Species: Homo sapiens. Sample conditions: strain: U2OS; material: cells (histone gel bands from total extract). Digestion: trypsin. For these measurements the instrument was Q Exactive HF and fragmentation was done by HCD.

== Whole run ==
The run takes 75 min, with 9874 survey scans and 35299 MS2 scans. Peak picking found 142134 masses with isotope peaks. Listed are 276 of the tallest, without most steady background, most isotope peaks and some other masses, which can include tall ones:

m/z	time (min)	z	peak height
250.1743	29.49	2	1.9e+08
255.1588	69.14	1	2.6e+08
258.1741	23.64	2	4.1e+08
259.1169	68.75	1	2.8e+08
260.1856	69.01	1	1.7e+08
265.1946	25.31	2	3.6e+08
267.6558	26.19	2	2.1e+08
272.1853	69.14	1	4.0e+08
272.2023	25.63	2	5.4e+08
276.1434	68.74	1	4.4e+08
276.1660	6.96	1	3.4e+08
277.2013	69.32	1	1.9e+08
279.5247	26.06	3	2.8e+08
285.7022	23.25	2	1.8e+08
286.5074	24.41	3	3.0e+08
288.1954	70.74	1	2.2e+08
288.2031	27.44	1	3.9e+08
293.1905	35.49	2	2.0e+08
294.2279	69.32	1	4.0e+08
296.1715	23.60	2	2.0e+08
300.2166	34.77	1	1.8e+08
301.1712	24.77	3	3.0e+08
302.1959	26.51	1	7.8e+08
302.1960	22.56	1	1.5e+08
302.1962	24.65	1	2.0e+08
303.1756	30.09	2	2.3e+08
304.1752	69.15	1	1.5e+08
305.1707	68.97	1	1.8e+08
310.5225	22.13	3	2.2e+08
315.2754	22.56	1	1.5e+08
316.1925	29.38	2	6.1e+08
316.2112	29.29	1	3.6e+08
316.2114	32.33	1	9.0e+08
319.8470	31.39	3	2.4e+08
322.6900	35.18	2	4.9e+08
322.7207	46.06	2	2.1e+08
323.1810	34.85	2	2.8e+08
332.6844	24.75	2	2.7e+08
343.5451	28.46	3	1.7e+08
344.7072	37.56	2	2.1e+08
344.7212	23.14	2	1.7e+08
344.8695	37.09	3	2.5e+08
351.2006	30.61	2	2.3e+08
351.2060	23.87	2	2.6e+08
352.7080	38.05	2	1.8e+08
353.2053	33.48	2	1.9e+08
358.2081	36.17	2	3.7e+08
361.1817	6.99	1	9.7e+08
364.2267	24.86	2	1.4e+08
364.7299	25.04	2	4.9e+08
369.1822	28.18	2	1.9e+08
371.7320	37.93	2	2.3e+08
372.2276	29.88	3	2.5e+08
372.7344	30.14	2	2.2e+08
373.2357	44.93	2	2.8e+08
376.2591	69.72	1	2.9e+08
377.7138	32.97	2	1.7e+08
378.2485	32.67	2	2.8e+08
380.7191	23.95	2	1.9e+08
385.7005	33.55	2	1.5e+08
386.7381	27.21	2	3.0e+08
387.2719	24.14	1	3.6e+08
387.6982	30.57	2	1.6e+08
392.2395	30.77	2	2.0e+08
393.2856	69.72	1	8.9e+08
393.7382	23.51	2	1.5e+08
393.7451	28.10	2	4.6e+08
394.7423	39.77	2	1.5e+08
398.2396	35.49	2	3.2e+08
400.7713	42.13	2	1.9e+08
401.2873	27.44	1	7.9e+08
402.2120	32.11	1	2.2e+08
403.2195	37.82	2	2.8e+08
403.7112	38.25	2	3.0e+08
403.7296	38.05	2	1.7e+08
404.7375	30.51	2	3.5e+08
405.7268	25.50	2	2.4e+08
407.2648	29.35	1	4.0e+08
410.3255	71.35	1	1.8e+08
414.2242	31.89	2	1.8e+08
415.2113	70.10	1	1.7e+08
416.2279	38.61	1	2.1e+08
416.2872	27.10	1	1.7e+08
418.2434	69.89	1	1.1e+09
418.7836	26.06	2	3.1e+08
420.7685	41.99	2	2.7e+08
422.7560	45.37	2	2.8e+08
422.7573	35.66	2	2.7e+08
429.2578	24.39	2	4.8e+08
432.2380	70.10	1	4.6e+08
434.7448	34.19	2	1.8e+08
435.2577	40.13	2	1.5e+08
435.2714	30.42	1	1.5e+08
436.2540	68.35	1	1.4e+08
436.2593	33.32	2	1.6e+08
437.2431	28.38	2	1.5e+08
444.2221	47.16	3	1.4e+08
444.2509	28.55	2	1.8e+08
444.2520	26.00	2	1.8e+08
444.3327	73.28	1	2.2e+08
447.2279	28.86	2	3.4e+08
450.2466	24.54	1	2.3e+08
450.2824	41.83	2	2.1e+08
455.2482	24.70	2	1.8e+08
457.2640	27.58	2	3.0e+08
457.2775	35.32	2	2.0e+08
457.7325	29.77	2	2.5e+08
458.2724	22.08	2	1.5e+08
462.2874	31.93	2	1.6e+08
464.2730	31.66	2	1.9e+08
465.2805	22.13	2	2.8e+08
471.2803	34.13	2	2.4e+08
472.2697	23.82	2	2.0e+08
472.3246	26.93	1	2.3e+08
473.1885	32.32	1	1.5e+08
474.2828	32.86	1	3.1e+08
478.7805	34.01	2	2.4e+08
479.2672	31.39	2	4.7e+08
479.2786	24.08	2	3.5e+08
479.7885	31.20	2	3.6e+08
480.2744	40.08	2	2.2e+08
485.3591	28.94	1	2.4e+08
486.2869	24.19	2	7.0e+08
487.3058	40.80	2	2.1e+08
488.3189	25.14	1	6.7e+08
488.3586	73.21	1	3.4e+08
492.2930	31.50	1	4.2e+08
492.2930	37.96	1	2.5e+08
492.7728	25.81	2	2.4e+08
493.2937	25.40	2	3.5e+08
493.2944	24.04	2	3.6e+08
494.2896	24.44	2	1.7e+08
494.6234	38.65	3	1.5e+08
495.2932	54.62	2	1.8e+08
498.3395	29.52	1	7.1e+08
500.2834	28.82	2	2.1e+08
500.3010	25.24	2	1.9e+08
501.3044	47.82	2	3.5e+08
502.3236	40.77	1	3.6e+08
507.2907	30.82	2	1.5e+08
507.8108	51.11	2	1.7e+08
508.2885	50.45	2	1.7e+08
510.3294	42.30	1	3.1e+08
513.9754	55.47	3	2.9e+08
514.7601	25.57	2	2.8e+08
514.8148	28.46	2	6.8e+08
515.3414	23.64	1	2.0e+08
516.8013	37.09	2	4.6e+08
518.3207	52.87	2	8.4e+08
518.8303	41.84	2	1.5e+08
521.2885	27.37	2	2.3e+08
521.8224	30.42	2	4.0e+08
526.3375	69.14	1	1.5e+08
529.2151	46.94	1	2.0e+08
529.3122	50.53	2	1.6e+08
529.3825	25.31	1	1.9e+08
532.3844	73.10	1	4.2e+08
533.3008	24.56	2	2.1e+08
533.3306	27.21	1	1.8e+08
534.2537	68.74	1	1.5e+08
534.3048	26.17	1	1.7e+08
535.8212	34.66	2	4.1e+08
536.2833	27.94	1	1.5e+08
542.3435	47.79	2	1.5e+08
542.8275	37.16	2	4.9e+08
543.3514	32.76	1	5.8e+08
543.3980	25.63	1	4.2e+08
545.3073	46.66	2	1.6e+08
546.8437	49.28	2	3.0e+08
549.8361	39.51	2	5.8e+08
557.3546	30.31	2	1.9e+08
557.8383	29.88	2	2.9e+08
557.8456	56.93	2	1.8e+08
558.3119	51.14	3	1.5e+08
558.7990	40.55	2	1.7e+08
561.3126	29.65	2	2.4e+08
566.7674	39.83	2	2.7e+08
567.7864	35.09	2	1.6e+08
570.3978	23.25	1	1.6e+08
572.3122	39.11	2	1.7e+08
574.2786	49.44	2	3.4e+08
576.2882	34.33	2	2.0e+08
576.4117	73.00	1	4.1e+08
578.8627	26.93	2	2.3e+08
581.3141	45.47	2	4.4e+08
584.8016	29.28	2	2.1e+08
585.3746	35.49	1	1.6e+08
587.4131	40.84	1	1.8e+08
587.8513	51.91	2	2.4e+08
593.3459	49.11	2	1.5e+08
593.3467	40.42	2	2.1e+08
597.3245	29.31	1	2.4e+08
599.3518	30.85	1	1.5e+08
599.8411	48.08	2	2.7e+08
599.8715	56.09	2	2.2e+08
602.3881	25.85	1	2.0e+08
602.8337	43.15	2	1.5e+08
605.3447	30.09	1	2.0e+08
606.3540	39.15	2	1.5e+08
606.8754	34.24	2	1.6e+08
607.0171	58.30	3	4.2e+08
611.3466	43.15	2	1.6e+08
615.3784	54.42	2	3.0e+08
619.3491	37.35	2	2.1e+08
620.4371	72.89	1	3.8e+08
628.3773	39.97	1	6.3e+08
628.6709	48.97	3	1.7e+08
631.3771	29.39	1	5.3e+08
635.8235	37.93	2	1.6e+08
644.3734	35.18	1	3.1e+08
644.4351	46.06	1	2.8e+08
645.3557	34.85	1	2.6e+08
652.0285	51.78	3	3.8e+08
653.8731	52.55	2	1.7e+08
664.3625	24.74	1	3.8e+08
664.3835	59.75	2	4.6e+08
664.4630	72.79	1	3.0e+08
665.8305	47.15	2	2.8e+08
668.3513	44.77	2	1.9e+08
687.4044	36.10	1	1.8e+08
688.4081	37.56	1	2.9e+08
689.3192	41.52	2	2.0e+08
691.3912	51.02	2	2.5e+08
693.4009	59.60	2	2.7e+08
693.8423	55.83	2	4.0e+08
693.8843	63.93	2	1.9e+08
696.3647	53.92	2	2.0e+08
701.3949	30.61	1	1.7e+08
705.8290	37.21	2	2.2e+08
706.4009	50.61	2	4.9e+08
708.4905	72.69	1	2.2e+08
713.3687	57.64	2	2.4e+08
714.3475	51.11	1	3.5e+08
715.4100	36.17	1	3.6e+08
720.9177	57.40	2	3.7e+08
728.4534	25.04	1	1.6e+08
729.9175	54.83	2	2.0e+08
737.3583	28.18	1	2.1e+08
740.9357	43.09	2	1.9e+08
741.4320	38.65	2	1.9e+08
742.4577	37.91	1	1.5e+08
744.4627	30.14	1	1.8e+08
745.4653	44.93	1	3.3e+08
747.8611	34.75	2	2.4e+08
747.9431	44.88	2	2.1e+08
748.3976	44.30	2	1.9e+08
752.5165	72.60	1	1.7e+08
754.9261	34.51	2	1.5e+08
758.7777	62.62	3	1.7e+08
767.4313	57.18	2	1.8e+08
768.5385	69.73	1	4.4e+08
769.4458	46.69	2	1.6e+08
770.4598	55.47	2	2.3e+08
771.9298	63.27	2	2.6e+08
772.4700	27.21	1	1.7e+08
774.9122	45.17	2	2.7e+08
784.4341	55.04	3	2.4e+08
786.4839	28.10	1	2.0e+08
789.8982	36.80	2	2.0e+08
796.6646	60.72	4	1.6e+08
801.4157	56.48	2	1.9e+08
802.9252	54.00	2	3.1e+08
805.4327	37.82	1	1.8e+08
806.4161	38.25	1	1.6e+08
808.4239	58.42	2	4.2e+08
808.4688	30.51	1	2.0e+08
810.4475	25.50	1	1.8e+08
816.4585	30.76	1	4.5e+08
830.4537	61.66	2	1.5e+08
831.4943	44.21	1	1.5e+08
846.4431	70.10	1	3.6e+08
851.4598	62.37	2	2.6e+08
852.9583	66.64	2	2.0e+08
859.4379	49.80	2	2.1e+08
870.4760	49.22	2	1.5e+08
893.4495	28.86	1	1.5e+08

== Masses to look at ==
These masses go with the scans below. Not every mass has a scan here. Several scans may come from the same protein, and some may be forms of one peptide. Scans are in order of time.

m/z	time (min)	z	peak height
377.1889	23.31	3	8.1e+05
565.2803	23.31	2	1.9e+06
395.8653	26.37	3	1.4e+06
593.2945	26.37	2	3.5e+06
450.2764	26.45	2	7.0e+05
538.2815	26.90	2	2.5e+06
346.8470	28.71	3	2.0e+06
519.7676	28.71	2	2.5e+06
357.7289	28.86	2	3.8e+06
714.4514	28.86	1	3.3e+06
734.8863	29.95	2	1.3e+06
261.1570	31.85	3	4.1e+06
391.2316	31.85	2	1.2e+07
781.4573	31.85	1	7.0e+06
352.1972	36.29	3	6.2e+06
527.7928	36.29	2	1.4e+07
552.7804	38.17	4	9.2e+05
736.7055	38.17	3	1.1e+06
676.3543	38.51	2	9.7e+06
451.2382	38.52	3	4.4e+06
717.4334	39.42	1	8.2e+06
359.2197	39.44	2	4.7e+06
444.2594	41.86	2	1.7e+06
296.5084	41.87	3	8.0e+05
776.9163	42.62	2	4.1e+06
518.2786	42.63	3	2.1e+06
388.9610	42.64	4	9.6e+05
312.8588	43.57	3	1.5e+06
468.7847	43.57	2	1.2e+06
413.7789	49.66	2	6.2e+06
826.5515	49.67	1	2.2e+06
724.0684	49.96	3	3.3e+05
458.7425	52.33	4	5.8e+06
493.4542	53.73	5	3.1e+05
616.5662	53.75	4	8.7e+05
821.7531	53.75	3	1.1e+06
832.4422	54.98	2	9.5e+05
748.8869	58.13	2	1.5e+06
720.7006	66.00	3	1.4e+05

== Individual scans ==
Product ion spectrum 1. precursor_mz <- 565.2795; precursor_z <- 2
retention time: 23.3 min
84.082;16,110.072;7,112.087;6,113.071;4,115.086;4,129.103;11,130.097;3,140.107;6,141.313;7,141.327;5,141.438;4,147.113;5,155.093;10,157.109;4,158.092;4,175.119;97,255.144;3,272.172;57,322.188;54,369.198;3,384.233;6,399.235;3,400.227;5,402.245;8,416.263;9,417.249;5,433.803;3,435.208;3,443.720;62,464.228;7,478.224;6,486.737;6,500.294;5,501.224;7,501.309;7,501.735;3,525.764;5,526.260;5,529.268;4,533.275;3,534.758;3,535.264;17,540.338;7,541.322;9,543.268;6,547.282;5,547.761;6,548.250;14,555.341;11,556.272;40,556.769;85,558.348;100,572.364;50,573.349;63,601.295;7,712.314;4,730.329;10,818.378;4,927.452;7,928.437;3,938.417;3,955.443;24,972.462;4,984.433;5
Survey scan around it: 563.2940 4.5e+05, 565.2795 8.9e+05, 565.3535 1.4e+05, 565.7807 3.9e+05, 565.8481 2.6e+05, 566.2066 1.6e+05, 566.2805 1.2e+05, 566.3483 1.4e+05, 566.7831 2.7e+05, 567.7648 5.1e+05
Annotated peaks:
175.12 y1
369.20 y3
601.30 y5
730.33 y6
443.72 y7^2
501.22 y8^2
400.23 b3
529.27 b4
818.38 b7
955.44 b8
478.22 b8^2
157.11 y1-H2O
158.09 y1-NH3
712.31 y6-H2O
435.21 y7-NH3^2
984.43 y8-NH3
938.42 b8-NH3
927.45 a8
556.27 precursor-H2O^2
556.77 precursor-NH3^2
84.08 imm. K-NH3
110.07 imm. H
112.09 imm. R-NH3
Candidate: KDRETMGHR
Probability correct: 99%
Lower-ranked matches: none
From: Heterogeneous nuclear ribonucleoprotein H (HNRNPH1, P31943) (or a close relative)

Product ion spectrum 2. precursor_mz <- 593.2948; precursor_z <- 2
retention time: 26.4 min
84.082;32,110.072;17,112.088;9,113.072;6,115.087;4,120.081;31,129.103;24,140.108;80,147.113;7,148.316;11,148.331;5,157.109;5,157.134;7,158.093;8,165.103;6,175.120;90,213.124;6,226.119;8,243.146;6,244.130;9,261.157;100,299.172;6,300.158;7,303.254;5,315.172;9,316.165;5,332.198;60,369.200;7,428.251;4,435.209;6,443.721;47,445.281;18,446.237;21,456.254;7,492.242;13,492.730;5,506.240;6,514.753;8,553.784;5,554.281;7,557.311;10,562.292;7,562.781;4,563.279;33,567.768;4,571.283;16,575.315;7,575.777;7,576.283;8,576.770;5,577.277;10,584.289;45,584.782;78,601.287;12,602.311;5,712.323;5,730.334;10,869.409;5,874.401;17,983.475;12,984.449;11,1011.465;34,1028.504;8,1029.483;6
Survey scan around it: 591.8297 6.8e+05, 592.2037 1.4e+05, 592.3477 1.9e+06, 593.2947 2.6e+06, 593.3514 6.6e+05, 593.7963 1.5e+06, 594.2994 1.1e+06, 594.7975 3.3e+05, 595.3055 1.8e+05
Compared with scan 1, this peptide measures about 56.03 Da heavier. Recurring here: that scan's y1, y3, y5, y6 and y7^2. Shifted by that mass, divided by the ion's charge: scan 1's b3 to 456.25, b7 to 874.40, b8 to 1011.47, b8^2 to 506.24.
Annotated peaks:
175.12 y1
369.20 y3
601.29 y5
730.33 y6
443.72 y7^2
300.16 b2
456.25 b3
874.40 b7
1011.47 b8
506.24 b8^2
157.11 y1-H2O
158.09 y1-NH3
712.32 y6-H2O
869.41 y7-NH3
435.21 y7-NH3^2
984.45 y8-NH3
157.13 a1
983.48 a8
584.29 precursor-H2O^2
584.78 precursor-NH3^2
110.07 imm. H
112.09 imm. R-NH3
Candidate: K[+56.0262]DRETMGHR
Probability correct: 90%
Lower-ranked matches: none
From: Heterogeneous nuclear ribonucleoprotein H (HNRNPH1, P31943) (or a close relative)

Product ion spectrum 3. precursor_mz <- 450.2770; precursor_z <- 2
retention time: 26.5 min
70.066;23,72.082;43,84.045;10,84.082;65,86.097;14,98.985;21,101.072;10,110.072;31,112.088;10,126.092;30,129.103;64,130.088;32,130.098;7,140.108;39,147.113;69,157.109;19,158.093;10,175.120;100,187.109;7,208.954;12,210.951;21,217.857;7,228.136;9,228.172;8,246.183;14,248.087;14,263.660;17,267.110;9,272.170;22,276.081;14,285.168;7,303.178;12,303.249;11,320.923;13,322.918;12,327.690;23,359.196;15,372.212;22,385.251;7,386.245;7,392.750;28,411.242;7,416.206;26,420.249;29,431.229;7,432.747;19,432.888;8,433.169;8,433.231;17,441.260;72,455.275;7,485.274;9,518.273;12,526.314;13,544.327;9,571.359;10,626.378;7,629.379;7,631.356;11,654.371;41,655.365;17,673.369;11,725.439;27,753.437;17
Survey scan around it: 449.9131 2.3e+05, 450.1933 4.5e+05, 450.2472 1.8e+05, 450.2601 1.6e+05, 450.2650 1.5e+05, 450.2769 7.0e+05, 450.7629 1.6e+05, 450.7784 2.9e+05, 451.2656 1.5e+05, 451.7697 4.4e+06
Annotated peaks:
147.11 y1
246.18 y2
455.28 b4
526.31 b5
263.66 b5^2
654.37 b6
327.69 b6^2
753.44 b7
129.10 y1-H2O
130.09 y1-NH3
228.17 y2-H2O
626.38 a6
72.08 imm. V
84.05 imm. Q-NH3
84.08 imm. K-NH3
101.07 imm. Q
112.09 imm. R-NH3
Candidate: GRGK[+56.0262]AQVK
Probability correct: 90%
Lower-ranked matches: none
From: Ribosomal L1 domain-containing protein 1 (RSL1D1, O76021)

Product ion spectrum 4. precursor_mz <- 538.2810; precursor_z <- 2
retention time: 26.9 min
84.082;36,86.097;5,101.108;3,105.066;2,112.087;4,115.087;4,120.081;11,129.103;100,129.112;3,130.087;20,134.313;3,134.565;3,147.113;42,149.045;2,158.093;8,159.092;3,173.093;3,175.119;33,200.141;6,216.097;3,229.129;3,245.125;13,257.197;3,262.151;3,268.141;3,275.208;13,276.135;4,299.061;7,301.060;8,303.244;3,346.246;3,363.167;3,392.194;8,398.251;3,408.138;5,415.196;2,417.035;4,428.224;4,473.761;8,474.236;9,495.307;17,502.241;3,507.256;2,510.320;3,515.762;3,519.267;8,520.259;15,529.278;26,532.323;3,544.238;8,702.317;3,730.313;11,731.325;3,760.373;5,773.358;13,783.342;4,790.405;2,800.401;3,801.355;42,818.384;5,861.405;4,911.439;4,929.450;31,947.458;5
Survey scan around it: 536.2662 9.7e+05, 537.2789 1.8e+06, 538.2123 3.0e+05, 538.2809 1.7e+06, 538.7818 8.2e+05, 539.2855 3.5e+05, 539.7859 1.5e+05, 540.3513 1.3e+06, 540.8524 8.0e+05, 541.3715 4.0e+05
Annotated peaks:
147.11 y1
275.21 y2
346.25 y3
532.32 y4
790.41 y6
473.76 y7^2
415.20 b3
544.24 b4
730.31 b5
801.36 b6
929.45 b7
129.10 y1-H2O
130.09 y1-NH3
257.20 y2-H2O
268.14 b2-H2O
783.34 b6-H2O
911.44 b7-H2O
773.36 a6
529.28 precursor-H2O^2
84.08 imm. K-NH3
101.11 imm. K
112.09 imm. R-NH3
129.11 imm. R
159.09 imm. W
Candidate: EREEWAKK
Probability correct: 99%
Lower-ranked matches: none
From: Cytochrome b-c1 complex subunit 7 (UQCRB, P14927)

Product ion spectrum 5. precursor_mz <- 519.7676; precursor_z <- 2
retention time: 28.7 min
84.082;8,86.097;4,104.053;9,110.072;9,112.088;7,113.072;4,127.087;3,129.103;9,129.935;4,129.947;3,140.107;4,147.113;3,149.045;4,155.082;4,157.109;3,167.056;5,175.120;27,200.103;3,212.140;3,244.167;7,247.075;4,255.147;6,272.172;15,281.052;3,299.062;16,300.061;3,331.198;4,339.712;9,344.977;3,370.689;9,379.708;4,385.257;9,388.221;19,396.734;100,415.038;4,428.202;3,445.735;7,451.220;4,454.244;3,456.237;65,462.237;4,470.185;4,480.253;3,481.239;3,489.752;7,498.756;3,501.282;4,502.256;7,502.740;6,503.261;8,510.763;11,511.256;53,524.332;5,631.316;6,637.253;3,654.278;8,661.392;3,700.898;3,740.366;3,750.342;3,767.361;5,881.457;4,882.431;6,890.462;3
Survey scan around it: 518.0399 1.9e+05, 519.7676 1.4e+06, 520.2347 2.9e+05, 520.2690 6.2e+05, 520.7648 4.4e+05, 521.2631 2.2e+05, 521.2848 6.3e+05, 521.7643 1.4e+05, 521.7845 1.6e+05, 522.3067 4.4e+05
Annotated peaks:
175.12 y1
272.17 y2
385.26 y3
339.71 y5^2
396.73 y6^2
454.24 y7^2
247.08 b2
654.28 b5
767.36 b6
157.11 y1-H2O
255.15 y2-NH3
524.33 y4-NH3
661.39 y5-NH3
331.20 y5-NH3^2
388.22 y6-NH3^2
890.46 y7-NH3
445.74 y7-NH3^2
637.25 b5-NH3
750.34 b6-NH3
510.76 precursor-H2O^2
511.26 precursor-NH3^2
86.10 imm. L/I
104.05 imm. M
110.07 imm. H
112.09 imm. R-NH3
Candidate: MDNHRIPR
Probability correct: 98%
Lower-ranked matches: none
From: Peroxisomal acyl-coenzyme A oxidase 1 (ACOX1, Q15067)

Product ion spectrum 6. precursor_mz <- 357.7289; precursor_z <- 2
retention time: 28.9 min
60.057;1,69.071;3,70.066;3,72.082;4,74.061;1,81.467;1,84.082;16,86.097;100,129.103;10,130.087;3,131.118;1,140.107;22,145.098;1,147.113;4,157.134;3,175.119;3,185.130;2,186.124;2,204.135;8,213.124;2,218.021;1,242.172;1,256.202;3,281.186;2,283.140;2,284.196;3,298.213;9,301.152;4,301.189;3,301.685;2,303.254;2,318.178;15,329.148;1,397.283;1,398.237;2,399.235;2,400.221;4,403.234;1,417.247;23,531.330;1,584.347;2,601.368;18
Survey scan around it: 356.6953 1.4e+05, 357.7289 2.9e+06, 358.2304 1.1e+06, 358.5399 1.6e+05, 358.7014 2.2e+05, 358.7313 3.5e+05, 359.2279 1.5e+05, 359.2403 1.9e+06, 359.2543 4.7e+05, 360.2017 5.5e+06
Annotated peaks:
147.11 y1
204.14 y2
318.18 y3
417.25 y4
601.37 y6
301.19 y6^2
185.13 b2
298.21 b3
397.28 b4
129.10 y1-H2O
130.09 y1-NH3
186.12 y2-H2O
301.15 y3-NH3
399.24 y4-H2O
400.22 y4-NH3
584.35 y6-NH3
157.13 a2
284.20 int ALV
72.08 imm. V
84.08 imm. K-NH3
86.10 imm. L/I
Candidate: LALVNGK
Probability correct: 98%
Lower-ranked matches: none
From: Enhancer of mRNA-decapping protein 4 (EDC4, Q6P2E9)

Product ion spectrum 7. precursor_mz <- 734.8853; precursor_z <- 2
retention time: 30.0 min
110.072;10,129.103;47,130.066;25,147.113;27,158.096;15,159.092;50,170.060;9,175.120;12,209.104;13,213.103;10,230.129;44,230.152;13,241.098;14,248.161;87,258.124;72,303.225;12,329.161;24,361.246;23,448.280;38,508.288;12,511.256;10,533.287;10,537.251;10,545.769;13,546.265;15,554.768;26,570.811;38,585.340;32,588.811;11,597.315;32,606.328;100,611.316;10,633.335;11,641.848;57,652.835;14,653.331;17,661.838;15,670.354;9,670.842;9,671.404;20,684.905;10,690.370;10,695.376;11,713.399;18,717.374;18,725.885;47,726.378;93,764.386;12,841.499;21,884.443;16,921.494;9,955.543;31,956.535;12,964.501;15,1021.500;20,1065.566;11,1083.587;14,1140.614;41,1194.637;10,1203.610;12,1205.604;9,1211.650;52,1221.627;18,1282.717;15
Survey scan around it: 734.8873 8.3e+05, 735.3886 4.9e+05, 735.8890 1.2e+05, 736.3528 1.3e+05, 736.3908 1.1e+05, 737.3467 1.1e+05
Annotated peaks:
147.11 y1
248.16 y2
361.25 y3
448.28 y4
585.34 y5
713.40 y6
841.50 y7
955.54 y8
1083.59 y9
1140.61 y10
570.81 y10^2
1211.65 y11
606.33 y11^2
641.85 y12^2
258.12 b2
329.16 b3
884.44 b8
1021.50 b9
511.26 b9^2
554.77 b10^2
1221.63 b11
611.32 b11^2
661.84 b12^2
129.10 y1-H2O
230.15 y2-H2O
695.38 y6-H2O
1065.57 y9-H2O
533.29 y9-H2O^2
1194.64 y11-NH3
597.32 y11-H2O^2
633.34 y12-NH3^2
545.77 b10-H2O^2
546.27 b10-NH3^2
1203.61 b11-H2O
652.84 b12-H2O^2
653.33 b12-NH3^2
230.13 a2
725.89 precursor-H2O^2
726.38 precursor-NH3^2
110.07 imm. H
159.09 imm. W
Candidate: WAAGQNKQHSITK
Probability correct: 99%
Lower-ranked matches: none
From: Endothelial differentiation-related factor 1 (EDF1, O60869)

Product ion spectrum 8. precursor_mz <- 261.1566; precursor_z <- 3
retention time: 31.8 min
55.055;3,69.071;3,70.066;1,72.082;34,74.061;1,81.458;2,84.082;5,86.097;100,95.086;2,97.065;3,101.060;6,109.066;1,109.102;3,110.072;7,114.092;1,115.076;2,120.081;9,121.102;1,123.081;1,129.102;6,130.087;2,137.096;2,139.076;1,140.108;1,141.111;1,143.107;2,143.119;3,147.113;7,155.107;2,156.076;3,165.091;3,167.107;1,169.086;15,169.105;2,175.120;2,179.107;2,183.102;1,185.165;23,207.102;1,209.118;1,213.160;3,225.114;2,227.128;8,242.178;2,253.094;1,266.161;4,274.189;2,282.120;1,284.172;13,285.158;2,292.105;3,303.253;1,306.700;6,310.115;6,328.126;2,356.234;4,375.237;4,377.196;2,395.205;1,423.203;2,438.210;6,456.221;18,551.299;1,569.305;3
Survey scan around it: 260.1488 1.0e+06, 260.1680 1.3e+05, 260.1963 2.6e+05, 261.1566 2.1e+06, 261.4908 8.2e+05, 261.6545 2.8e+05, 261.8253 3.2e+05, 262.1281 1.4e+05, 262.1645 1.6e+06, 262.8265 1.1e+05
Annotated peaks:
147.11 y1
74.06 y1^2
284.17 y2
456.22 y4
569.31 y5
285.16 y5^2
213.16 b2
129.10 y1-H2O
130.09 y1-NH3
266.16 y2-H2O
438.21 y4-H2O
551.30 y5-H2O
185.17 a2
253.09 int DH
310.12 int GDH
72.08 imm. V
84.08 imm. K-NH3
86.10 imm. L/I
110.07 imm. H
Candidate: LVIGDHK
Probability correct: 95%
Lower-ranked matches: none
From: Small acidic protein (SMAP, O00193)

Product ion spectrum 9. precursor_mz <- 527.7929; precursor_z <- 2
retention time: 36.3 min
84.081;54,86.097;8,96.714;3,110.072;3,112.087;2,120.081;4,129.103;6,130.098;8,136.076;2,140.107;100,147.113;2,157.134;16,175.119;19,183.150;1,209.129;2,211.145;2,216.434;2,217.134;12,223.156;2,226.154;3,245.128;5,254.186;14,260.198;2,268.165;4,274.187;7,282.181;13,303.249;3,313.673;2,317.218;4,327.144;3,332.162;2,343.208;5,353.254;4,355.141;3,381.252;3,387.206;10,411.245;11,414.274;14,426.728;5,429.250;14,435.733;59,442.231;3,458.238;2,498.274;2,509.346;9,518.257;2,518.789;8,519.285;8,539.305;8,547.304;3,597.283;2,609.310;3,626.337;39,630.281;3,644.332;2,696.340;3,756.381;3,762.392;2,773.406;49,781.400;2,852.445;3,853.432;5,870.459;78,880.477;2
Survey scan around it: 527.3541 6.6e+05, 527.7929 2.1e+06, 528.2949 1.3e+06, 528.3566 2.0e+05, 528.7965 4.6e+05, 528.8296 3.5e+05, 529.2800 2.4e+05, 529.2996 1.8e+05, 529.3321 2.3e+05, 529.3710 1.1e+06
Annotated peaks:
175.12 y1
274.19 y2
411.25 y3
626.34 y5
313.67 y5^2
429.25 b4
644.33 b6
781.40 b7
880.48 b8
609.31 y5-NH3
518.79 precursor-H2O^2
519.29 precursor-NH3^2
84.08 imm. K-NH3
110.07 imm. H
112.09 imm. R-NH3
Candidate: TQKATNHVR
Probability correct: 80%
Lower-ranked matches: none
From: Tetratricopeptide repeat protein 21A (TTC21A, Q8NDW8), if the peptide is right

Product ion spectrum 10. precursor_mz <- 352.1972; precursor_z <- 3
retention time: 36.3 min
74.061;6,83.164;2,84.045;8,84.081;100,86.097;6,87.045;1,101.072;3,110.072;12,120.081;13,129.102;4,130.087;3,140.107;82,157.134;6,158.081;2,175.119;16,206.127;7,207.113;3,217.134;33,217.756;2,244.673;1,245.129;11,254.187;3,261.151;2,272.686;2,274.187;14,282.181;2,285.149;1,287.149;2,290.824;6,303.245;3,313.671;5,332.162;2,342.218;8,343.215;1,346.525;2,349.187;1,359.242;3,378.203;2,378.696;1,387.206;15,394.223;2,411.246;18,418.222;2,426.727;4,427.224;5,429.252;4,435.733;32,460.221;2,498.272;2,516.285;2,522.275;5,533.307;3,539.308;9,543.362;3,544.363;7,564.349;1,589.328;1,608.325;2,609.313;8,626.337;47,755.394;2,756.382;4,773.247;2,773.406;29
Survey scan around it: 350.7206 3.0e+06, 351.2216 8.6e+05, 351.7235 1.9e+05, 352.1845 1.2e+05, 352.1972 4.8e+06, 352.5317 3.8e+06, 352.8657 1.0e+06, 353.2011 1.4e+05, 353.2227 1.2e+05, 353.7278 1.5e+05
Annotated peaks:
175.12 y1
274.19 y2
411.25 y3
206.13 y3^2
626.34 y5
313.67 y5^2
349.19 y6^2
394.22 y3-NH3
608.33 y5-H2O
609.31 y5-NH3
74.06 a1
346.53 precursor-NH3^3
84.05 imm. Q-NH3
84.08 imm. K-NH3
101.07 imm. Q
110.07 imm. H
Candidate: TQKATNHVR
Probability correct: 99%
Lower-ranked matches: none
From: Tetratricopeptide repeat protein 21A (TTC21A, Q8NDW8)

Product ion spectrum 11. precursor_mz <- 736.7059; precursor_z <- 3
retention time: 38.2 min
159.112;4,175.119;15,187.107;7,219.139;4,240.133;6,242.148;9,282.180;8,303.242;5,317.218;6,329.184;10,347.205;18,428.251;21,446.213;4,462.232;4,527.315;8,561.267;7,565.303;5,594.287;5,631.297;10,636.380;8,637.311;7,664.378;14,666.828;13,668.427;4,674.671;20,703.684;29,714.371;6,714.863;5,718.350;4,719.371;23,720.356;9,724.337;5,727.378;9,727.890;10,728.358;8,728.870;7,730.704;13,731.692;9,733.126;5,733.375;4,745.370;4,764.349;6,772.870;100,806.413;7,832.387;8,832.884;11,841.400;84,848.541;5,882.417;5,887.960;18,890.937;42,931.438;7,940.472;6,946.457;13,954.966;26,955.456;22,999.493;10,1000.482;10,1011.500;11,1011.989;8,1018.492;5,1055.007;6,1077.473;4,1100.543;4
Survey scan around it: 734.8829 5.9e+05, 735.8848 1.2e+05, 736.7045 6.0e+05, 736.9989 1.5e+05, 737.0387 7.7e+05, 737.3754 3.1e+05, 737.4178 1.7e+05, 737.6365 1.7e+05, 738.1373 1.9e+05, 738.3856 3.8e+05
Annotated peaks:
175.12 y1
347.21 y3
462.23 y4
719.37 y6
446.21 y8^2
1077.47 y10
666.83 y12^2
724.34 y13^2
772.87 y14^2
841.40 y15^2
890.94 y16^2
954.97 y17^2
1011.50 y18^2
674.67 y18^3
1055.01 y19^2
703.68 y19^3
187.11 b2
428.25 b4
527.32 b5
664.38 b6
745.37 b14^2
931.44 b17^2
764.35 y14-NH3^2
832.39 y15-H2O^2
832.88 y15-NH3^2
882.42 y16-NH3^2
946.46 y17-NH3^2
282.18 b3-H2O
159.11 a2
636.38 a6
730.70 precursor-H2O^3
242.15 int LQ
329.18 int SLQ
Candidate: VSLQVHPDRVGEGDKEDATR
Probability correct: 99%
Lower-ranked matches: none
From: DnaJ homolog subfamily C member 9 (DNAJC9, Q8WXX5)

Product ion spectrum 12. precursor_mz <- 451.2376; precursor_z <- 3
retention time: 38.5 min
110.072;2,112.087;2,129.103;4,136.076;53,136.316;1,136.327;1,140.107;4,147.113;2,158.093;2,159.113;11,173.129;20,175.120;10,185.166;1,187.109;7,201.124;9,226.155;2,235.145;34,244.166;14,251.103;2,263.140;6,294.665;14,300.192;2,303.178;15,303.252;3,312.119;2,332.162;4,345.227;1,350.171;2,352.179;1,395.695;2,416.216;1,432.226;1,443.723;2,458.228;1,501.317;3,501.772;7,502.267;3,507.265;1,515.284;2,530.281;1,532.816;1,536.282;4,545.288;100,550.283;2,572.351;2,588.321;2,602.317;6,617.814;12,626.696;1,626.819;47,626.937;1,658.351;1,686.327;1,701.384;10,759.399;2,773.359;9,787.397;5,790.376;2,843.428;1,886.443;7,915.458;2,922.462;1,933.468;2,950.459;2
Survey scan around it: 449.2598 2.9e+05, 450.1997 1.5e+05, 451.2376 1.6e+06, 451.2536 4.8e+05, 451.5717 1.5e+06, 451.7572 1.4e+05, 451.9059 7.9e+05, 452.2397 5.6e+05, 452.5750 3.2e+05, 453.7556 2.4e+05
Annotated peaks:
175.12 y1
303.18 y2
432.23 y3
588.32 y4
294.67 y4^2
352.18 y5^2
790.38 y6
395.70 y6^2
501.77 y8^2
545.29 y9^2
626.82 y10^2
263.14 b2
350.17 b3
158.09 y1-NH3
686.33 y5-NH3
773.36 y6-NH3
886.44 y7-NH3
443.72 y7-NH3^2
536.28 y9-H2O^2
617.81 y10-H2O^2
332.16 b3-H2O
235.15 a2
159.11 int SV-CO
173.13 int LS-CO
187.11 int SV
201.12 int LS
251.10 int YS
300.19 int SVL
112.09 imm. R-NH3
136.08 imm. Y
Candidate: VYSVLSDREQR
Probability correct: 99%
Lower-ranked matches: none
From: DnaJ homolog subfamily C member 9 (DNAJC9, Q8WXX5)

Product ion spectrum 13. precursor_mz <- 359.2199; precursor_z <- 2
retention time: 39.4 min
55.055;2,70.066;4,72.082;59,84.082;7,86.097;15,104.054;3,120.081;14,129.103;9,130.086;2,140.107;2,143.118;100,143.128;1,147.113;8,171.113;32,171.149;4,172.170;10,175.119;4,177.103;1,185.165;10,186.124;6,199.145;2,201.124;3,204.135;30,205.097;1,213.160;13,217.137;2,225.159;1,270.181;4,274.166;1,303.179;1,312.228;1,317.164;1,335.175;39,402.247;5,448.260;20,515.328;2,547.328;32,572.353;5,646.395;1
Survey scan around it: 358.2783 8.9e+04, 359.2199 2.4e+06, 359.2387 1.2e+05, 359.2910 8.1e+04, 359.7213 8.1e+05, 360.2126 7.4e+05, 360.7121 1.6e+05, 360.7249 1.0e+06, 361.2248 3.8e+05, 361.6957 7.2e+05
Annotated peaks:
147.11 y1
204.14 y2
335.18 y3
448.26 y4
547.33 y5
274.17 y5^2
646.40 y6
171.11 b2
270.18 b3
129.10 y1-H2O
130.09 y1-NH3
186.12 y2-H2O
317.16 y3-H2O
143.12 a2
171.15 int VV-CO
185.17 int VL-CO
199.15 int VV
213.16 int VL
312.23 int VVL
72.08 imm. V
84.08 imm. K-NH3
86.10 imm. L/I
104.05 imm. M
Candidate: AVVLMGK
Probability correct: 99%
Lower-ranked matches: none
From: Large ribosomal subunit protein uL10 (RPLP0, P05388)

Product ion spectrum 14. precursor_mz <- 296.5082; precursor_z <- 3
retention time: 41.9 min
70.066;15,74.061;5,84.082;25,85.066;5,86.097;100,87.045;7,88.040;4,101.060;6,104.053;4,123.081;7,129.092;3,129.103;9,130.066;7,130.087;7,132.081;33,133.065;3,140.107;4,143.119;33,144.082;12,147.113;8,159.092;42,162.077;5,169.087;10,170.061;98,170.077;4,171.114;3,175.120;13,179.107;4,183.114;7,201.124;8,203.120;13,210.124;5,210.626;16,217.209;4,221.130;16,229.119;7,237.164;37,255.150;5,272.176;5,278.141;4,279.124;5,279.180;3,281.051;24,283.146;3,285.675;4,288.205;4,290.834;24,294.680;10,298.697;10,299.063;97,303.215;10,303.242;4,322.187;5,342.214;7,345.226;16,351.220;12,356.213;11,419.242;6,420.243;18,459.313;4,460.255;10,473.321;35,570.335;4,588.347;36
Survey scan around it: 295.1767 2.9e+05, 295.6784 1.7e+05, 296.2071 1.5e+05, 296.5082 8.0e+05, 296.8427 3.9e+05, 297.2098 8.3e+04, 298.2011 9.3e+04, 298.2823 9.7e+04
Annotated peaks:
147.11 y1
74.06 y1^2
303.22 y2
473.32 y4
237.16 y4^2
588.35 y5
294.68 y5^2
351.22 y6^2
129.10 y1-H2O
130.09 y1-NH3
570.34 y5-H2O
285.68 y5-H2O^2
342.21 y6-H2O^2
272.18 a2
290.83 precursor-NH3^3
84.08 imm. K-NH3
86.10 imm. L/I
88.04 imm. D
159.09 imm. W
Candidate: WLDGIRK
Probability correct: 99%
Lower-ranked matches: none
From: Cytochrome b-c1 complex subunit 7 (UQCRB, P14927)

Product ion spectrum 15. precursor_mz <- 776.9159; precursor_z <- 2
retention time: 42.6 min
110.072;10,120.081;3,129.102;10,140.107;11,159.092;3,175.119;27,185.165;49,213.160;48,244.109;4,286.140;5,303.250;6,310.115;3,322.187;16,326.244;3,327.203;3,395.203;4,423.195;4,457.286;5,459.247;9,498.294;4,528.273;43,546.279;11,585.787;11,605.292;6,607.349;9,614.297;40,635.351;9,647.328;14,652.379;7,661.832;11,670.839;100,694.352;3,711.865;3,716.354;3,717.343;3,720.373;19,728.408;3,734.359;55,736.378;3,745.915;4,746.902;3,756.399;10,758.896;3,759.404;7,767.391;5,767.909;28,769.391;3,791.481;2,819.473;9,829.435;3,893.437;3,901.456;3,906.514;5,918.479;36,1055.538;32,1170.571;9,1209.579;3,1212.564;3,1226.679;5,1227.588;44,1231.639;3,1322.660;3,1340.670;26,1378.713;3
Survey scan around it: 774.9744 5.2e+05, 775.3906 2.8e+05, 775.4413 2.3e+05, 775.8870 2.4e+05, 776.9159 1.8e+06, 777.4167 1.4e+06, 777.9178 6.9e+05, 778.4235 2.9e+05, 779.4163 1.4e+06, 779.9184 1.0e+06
Relative to scan 8, the neutral mass is about 771.37 Da heavier. Recurring here: scan 8's b2. Shifted by that mass, divided by the ion's charge: scan 8's y1 to 918.48 (y7 here), y2 to 1055.54 (y8 here), y4 to 1227.59 (y10 here), y5 to 1340.67 (y11 here), y5^2 to 670.84 (y11^2 here).
Annotated peaks:
175.12 y1
322.19 y2
459.25 y3
546.28 y4
647.33 y5
734.36 y6
918.48 y7
1055.54 y8
528.27 y8^2
1170.57 y9
585.79 y9^2
1227.59 y10
614.30 y10^2
1340.67 y11
670.84 y11^2
720.37 y12^2
213.16 b2
326.24 b3
498.29 b5
635.35 b6
819.47 b7
1231.64 b11
1378.71 b12
716.35 y6-H2O
901.46 y7-NH3
1209.58 y10-H2O
605.29 y10-H2O^2
1322.66 y11-H2O
661.83 y11-H2O^2
711.87 y12-NH3^2
185.17 a2
791.48 a7
767.91 precursor-H2O^2
286.14 int IGD
310.12 int GDH
110.07 imm. H
120.08 imm. F
Candidate: LVIGDHK[+56.0262]STSHFR
Probability correct: 90%
Lower-ranked matches: none
From: Small acidic protein (SMAP, O00193)

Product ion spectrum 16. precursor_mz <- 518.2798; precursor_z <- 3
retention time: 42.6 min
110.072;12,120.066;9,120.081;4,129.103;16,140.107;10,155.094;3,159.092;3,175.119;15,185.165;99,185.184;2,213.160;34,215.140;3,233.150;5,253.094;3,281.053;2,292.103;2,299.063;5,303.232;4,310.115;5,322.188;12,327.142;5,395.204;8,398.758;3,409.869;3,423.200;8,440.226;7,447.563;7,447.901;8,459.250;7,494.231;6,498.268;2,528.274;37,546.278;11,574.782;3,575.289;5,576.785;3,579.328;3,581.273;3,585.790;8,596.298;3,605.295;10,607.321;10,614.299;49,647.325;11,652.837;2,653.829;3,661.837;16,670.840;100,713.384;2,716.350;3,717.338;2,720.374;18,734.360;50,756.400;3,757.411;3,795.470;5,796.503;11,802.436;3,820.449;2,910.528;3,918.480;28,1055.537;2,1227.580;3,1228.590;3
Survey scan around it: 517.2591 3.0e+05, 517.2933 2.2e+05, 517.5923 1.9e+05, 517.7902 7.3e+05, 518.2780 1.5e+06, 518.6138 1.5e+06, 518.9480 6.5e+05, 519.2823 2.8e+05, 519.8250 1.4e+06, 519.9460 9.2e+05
Same neutral mass as scan 15, at another charge and at about the same time. Shared peaks include scan 15's y7, y8, y8^2, y9^2, y10, y10^2, y11^2 and y12^2.
Annotated peaks:
175.12 y1
322.19 y2
459.25 y3
546.28 y4
647.33 y5
734.36 y6
918.48 y7
1055.54 y8
528.27 y8^2
585.79 y9^2
1227.58 y10
614.30 y10^2
409.87 y10^3
670.84 y11^2
447.56 y11^3
720.37 y12^2
213.16 b2
716.35 y6-H2O
717.34 y6-NH3
576.79 y9-H2O^2
605.30 y10-H2O^2
661.84 y11-H2O^2
607.32 b11-H2O^2
185.17 a2
253.09 int DH
310.12 int GDH
423.20 int IGDH
110.07 imm. H
120.08 imm. F
447.90 y11^3 M+1
1228.59 y10 M+1
Candidate: LVIGDHK[+56.0262]STSHFR
Probability correct: 90%
Lower-ranked matches: none
From: Small acidic protein (SMAP, O00193)

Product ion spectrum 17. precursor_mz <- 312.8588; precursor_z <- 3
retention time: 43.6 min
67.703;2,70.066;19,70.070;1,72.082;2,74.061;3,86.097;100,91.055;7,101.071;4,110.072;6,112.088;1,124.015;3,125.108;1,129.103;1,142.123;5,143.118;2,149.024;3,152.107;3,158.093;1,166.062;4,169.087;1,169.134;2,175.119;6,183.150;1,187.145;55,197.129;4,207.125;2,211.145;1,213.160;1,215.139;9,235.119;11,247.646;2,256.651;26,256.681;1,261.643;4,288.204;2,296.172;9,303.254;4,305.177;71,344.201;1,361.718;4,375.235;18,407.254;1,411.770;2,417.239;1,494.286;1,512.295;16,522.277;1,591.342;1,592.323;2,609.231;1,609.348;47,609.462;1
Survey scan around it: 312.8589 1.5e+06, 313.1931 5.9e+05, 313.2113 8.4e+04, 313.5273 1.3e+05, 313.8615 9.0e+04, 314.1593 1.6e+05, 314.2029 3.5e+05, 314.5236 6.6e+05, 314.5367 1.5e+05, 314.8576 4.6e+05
Annotated peaks:
175.12 y1
288.20 y2
375.24 y3
512.30 y4
256.65 y4^2
609.35 y5
305.18 y5^2
361.72 y6^2
215.14 b2
158.09 y1-NH3
494.29 y4-H2O
247.65 y4-H2O^2
591.34 y5-H2O
592.32 y5-NH3
296.17 y5-H2O^2
197.13 b2-H2O
187.15 a2
183.15 int LP-CO
207.13 int PH-CO
211.15 int LP
235.12 int PH
70.07 imm. P
74.06 imm. T
86.10 imm. L/I
110.07 imm. H
112.09 imm. R-NH3
Candidate: LTLPHSIR
Probability correct: 99%
Lower-ranked matches: none
From: Ribosomal L1 domain-containing protein 1 (RSL1D1, O76021)

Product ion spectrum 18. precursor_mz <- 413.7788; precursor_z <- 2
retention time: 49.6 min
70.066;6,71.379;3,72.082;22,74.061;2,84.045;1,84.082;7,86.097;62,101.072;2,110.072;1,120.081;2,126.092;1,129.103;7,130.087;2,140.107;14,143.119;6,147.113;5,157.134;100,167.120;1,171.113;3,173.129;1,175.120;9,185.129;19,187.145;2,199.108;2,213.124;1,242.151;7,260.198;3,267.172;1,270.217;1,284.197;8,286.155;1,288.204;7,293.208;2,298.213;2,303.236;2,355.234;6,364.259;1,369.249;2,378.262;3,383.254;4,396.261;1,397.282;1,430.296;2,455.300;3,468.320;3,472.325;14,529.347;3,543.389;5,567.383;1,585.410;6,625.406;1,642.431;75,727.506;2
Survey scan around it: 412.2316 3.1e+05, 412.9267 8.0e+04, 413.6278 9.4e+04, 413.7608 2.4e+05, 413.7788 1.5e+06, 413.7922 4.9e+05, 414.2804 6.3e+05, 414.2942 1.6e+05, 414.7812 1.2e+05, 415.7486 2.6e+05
Annotated peaks:
175.12 y1
288.20 y2
472.33 y3
585.41 y4
293.21 y4^2
642.43 y5
378.26 y6^2
185.13 b2
242.15 b3
355.23 b4
455.30 y3-NH3
625.41 y5-NH3
167.12 b2-H2O
157.13 a2
143.12 int IG-CO
171.11 int IG
270.22 int LK[+56.0262]-CO
284.20 int IGL
298.21 int LK[+56.0262]
468.32 int IGLK[+56.0262]
86.10 imm. L/I
Candidate: AIGLK[+56.0262]LR
Probability correct: 90%
Lower-ranked matches: none
From: Endothelial differentiation-related factor 1 (EDF1, O60869) (or a close relative)

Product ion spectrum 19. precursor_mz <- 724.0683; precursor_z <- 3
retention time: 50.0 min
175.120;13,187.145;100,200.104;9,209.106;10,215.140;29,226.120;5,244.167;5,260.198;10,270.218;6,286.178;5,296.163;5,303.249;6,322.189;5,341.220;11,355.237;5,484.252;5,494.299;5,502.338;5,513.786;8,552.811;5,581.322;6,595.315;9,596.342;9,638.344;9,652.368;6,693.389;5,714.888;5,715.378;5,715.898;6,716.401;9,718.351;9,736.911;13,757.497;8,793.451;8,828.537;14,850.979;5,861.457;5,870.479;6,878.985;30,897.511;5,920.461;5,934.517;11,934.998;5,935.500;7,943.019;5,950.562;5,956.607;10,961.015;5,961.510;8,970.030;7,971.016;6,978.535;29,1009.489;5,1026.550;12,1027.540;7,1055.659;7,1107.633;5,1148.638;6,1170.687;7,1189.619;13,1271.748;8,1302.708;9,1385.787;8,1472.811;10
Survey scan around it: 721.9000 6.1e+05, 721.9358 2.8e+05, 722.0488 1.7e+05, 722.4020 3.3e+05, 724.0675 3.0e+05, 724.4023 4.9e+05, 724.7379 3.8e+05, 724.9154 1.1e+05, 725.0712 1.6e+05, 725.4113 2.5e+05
Annotated peaks:
260.20 y2
502.34 y4
757.50 y6
828.54 y7
956.61 y8
1055.66 y9
1170.69 y10
1271.75 y11
1385.79 y12
693.39 y12^2
1472.81 y13
736.91 y13^2
793.45 y14^2
878.99 y16^2
943.02 y17^2
978.54 y18^2
215.14 b2
286.18 b3
870.48 y16-NH3^2
934.52 y17-NH3^2
970.03 y18-NH3^2
1026.55 y19-NH3^2
187.15 a2
200.10 int AQ
Candidate: TIAQGNLSNTDVQAAK[+56.0262]NKLK
Probability correct: 85%
Lower-ranked matches: TIAQGNLSNTDVQAAKNK[+56.0262]LK 5%
From: Cytochrome b-c1 complex subunit 2, mitochondrial (UQCRC2, P22695)

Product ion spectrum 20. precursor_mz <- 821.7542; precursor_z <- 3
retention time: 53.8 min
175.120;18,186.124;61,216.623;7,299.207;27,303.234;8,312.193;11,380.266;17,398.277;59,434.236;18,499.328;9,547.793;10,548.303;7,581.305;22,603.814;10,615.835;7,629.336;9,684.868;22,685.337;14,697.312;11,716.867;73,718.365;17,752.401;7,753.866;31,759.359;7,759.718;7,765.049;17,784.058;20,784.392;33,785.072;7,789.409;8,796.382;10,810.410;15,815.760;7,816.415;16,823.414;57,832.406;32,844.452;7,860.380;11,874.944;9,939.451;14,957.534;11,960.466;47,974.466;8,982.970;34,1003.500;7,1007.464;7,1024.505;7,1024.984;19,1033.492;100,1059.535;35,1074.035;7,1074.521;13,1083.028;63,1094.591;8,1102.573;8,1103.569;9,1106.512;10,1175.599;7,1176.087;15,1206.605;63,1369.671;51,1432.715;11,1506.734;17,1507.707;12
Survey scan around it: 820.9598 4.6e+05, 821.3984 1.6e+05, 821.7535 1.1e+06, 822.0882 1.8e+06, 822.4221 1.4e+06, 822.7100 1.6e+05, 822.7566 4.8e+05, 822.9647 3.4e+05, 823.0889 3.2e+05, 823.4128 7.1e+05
Annotated peaks:
175.12 y1
434.24 y4
581.31 y5
718.37 y6
832.41 y7
960.47 y8
1059.54 y9
1206.61 y10
603.81 y10^2
1369.67 y11
685.34 y11^2
1506.73 y12
753.87 y12^2
810.41 y13^2
939.45 y15^2
982.97 y16^2
1033.49 y17^2
1083.03 y18^2
765.05 y19^3
1175.60 y20^2
784.06 y20^3
299.21 b3
398.28 b4
499.33 b5
844.45 b8
957.53 b9
1094.59 b10
547.79 b10^2
629.34 b11^2
752.40 b13^2
974.47 y16-NH3^2
1024.98 y17-NH3^2
1074.04 y18-H2O^2
1074.52 y18-NH3^2
380.27 b4-H2O
815.76 precursor-H2O^3
186.12 int GK
784.39 y20^3 M+1
Candidate: IGKVTSEELHYFVQNHFTSAR
Probability correct: 99%
Lower-ranked matches: none
From: Cytochrome b-c1 complex subunit 2, mitochondrial (UQCRC2, P22695)

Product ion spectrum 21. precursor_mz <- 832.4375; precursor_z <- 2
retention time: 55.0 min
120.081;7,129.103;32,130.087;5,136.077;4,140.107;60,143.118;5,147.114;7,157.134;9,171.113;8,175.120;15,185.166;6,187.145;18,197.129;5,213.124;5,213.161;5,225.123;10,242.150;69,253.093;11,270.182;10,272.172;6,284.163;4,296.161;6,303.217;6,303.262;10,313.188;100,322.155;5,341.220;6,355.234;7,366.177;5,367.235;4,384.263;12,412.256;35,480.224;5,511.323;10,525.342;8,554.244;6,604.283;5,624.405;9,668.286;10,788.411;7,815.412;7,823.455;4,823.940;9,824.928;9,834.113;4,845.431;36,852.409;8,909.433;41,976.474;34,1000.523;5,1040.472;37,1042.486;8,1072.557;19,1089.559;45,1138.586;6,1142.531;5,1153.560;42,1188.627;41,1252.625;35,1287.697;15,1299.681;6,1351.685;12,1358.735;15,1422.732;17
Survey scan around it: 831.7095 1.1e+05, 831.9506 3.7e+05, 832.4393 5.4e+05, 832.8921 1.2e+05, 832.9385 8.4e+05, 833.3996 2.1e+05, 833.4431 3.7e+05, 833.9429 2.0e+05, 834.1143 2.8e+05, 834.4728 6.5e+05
Annotated peaks:
175.12 y1
322.16 y2
554.24 y4
668.29 y5
852.41 y6
909.43 y7
1040.47 y8
1153.56 y9
1252.63 y10
1351.69 y11
1422.73 y12
242.15 b2
313.19 b3
412.26 b4
511.32 b5
624.41 b6
788.41 y6-CH4SO
845.43 y7-CH4SO
976.47 y8-CH4SO
1089.56 y9-CH4SO
1188.63 y10-CH4SO
1287.70 y11-CH4SO
1358.74 y12-CH4SO
225.12 b2-NH3
296.16 b3-NH3
384.26 a4
143.12 int AV-CO
171.11 int AV
185.17 int VL-CO
213.16 int VL
270.18 int AVV
355.23 int K[+56.0262]AV
Candidate: GK[+56.0262]AVVLMGK[+56.0262]NTMM[+15.9949]R
Probability correct: 80%
Lower-ranked matches: GK[+56.0262]AVVLMGK[+56.0262]NTM[+15.9949]MR 10%
From: Large ribosomal subunit protein uL10 (RPLP0, P05388)

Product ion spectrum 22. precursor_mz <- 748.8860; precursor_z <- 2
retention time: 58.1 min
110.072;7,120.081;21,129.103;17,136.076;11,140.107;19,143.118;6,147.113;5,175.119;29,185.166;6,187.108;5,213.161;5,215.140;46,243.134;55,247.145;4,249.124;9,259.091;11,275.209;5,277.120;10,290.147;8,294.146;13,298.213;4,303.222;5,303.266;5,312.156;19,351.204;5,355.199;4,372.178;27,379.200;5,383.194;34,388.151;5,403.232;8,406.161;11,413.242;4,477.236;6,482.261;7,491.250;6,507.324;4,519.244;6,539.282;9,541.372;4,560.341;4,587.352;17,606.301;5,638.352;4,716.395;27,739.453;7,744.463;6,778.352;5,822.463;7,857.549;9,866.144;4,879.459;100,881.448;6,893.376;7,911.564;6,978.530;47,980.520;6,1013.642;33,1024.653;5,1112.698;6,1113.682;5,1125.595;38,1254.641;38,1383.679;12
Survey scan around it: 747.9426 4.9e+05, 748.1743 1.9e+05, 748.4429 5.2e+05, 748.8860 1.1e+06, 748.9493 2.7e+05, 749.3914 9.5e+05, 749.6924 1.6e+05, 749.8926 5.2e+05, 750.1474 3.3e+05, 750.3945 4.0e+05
Annotated peaks:
175.12 y1
290.15 y2
403.23 y3
587.35 y4
716.40 y5
879.46 y6
978.53 y7
1125.60 y8
1254.64 y9
1383.68 y10
243.13 b2
372.18 b3
519.24 b4
215.14 a2
491.25 a4
247.15 int FV
249.12 int EF-CO
259.09 int EE
277.12 int EF
298.21 int K[+56.0262]L
388.15 int EEF-H2O
406.16 int EEF
413.24 int K[+56.0262]LD
477.24 int YEK[+56.0262]
120.08 imm. F
136.08 imm. Y
Candidate: IEEFVYEK[+56.0262]LDR
Probability correct: 90%
Lower-ranked matches: none
From: Endophilin-B1 (SH3GLB1, Q9Y371)

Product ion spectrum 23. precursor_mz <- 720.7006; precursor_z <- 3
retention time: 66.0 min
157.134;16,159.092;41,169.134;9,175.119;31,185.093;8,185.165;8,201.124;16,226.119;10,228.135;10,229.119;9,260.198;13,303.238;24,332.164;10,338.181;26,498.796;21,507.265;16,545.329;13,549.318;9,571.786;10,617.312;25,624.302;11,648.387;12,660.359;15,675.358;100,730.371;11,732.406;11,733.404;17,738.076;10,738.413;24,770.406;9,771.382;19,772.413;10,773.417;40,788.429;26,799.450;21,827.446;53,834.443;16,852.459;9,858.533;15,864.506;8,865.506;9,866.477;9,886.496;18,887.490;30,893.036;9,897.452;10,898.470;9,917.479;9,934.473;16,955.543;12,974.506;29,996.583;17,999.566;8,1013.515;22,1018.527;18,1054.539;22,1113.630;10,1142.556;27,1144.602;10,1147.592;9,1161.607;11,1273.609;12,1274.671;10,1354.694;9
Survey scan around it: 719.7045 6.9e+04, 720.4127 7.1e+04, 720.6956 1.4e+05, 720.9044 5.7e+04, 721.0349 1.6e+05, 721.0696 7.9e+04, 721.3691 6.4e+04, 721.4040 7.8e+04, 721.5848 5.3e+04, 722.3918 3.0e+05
Annotated peaks:
260.20 y2
545.33 y5
660.36 y6
788.43 y7
887.49 y8
1018.53 y9
617.31 b5
827.45 b7
1013.52 b8
507.27 b8^2
1142.56 b9
571.79 b9^2
1273.61 b10
770.41 y7-H2O
771.38 y7-NH3
799.45 a7
159.09 imm. W
Candidate: LREMSPLWEMVQDGIDLK
Probability correct: 99%
Lower-ranked matches: none
From: Cysteine desulfurase (NFS1, Q9Y697)

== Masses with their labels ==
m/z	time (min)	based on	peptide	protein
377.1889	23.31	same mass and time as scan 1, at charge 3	KDRETMGHR	HNRNPH1 (or a close relative)
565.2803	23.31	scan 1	KDRETMGHR	HNRNPH1 (or a close relative)
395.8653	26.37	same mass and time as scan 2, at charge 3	K[+56.0262]DRETMGHR	HNRNPH1 (or a close relative)
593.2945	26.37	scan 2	K[+56.0262]DRETMGHR	HNRNPH1 (or a close relative)
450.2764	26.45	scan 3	GRGK[+56.0262]AQVK	RSL1D1
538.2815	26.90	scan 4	EREEWAKK	UQCRB
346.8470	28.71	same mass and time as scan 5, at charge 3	MDNHRIPR	ACOX1
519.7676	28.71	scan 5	MDNHRIPR	ACOX1
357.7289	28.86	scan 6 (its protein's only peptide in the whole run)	LALVNGK	EDC4 (rests on one peptide)
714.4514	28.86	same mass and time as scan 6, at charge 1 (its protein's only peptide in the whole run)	LALVNGK	EDC4 (rests on one peptide)
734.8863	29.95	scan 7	WAAGQNKQHSITK	EDF1
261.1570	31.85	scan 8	LVIGDHK	SMAP
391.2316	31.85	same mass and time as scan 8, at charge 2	LVIGDHK	SMAP
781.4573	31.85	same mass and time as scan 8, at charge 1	LVIGDHK	SMAP
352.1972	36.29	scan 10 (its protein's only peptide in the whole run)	TQKATNHVR	TTC21A (rests on one peptide)
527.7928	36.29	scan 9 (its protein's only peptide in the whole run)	TQKATNHVR (uncertain)	TTC21A, if the peptide is right (rests on one peptide)
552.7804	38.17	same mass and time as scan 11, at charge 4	VSLQVHPDRVGEGDKEDATR	DNAJC9
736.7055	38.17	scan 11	VSLQVHPDRVGEGDKEDATR	DNAJC9
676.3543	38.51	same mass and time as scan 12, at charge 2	VYSVLSDREQR	DNAJC9
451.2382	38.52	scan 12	VYSVLSDREQR	DNAJC9
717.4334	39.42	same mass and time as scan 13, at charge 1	AVVLMGK	RPLP0
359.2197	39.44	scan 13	AVVLMGK	RPLP0
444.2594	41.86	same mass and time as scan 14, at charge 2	WLDGIRK	UQCRB
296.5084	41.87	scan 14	WLDGIRK	UQCRB
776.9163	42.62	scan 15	LVIGDHK[+56.0262]STSHFR	SMAP
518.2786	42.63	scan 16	LVIGDHK[+56.0262]STSHFR	SMAP
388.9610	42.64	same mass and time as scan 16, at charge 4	LVIGDHK[+56.0262]STSHFR	SMAP
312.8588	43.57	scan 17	LTLPHSIR	RSL1D1
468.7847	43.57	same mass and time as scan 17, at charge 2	LTLPHSIR	RSL1D1
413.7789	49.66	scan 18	AIGLK[+56.0262]LR	EDF1 (or a close relative)
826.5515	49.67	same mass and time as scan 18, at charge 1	AIGLK[+56.0262]LR	EDF1 (or a close relative)
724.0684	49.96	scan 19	TIAQGNLSNTDVQAAK[+56.0262]NKLK (site uncertain)	UQCRC2
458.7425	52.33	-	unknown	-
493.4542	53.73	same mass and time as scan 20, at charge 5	IGKVTSEELHYFVQNHFTSAR	UQCRC2
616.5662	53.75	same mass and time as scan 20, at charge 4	IGKVTSEELHYFVQNHFTSAR	UQCRC2
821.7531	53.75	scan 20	IGKVTSEELHYFVQNHFTSAR	UQCRC2
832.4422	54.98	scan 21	GK[+56.0262]AVVLMGK[+56.0262]NTMM[+15.9949]R (site uncertain)	RPLP0
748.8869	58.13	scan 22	IEEFVYEK[+56.0262]LDR	SH3GLB1
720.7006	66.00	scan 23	LREMSPLWEMVQDGIDLK	NFS1

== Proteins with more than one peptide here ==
- Scans 3 and 17: 2 peptides of Ribosomal L1 domain-containing protein 1 (RSL1D1, O76021). These scans cover residues 82-89 and 349-356 of its 490 residues.
- Scans 4 and 14: 2 peptides of Cytochrome b-c1 complex subunit 7 (UQCRB, P14927). These scans cover residues 13-19 and 104-111 of its 111 residues.
- Scans 7 and 18: 2 peptides of Endothelial differentiation-related factor 1 (EDF1, O60869). These scans cover residues 44-56 and 127-133 of its 148 residues. 1 of the peptides could also come from a close relative.
- Scans 8, 15 and 16: 2 peptides of Small acidic protein (SMAP, O00193). These scans cover residues 56-68 of its 183 residues.
- Scans 11 and 12: 2 peptides of DnaJ homolog subfamily C member 9 (DNAJC9, Q8WXX5). These scans cover residues 38-57 and 65-75 of its 260 residues.
- Scans 13 and 21: 2 peptides of Large ribosomal subunit protein uL10 (RPLP0, P05388). These scans cover residues 49-62 of its 317 residues.
- Scans 19 and 20: 2 peptides of Cytochrome b-c1 complex subunit 2, mitochondrial (UQCRC2, P22695). These scans cover residues 197-217 and 360-379 of its 453 residues.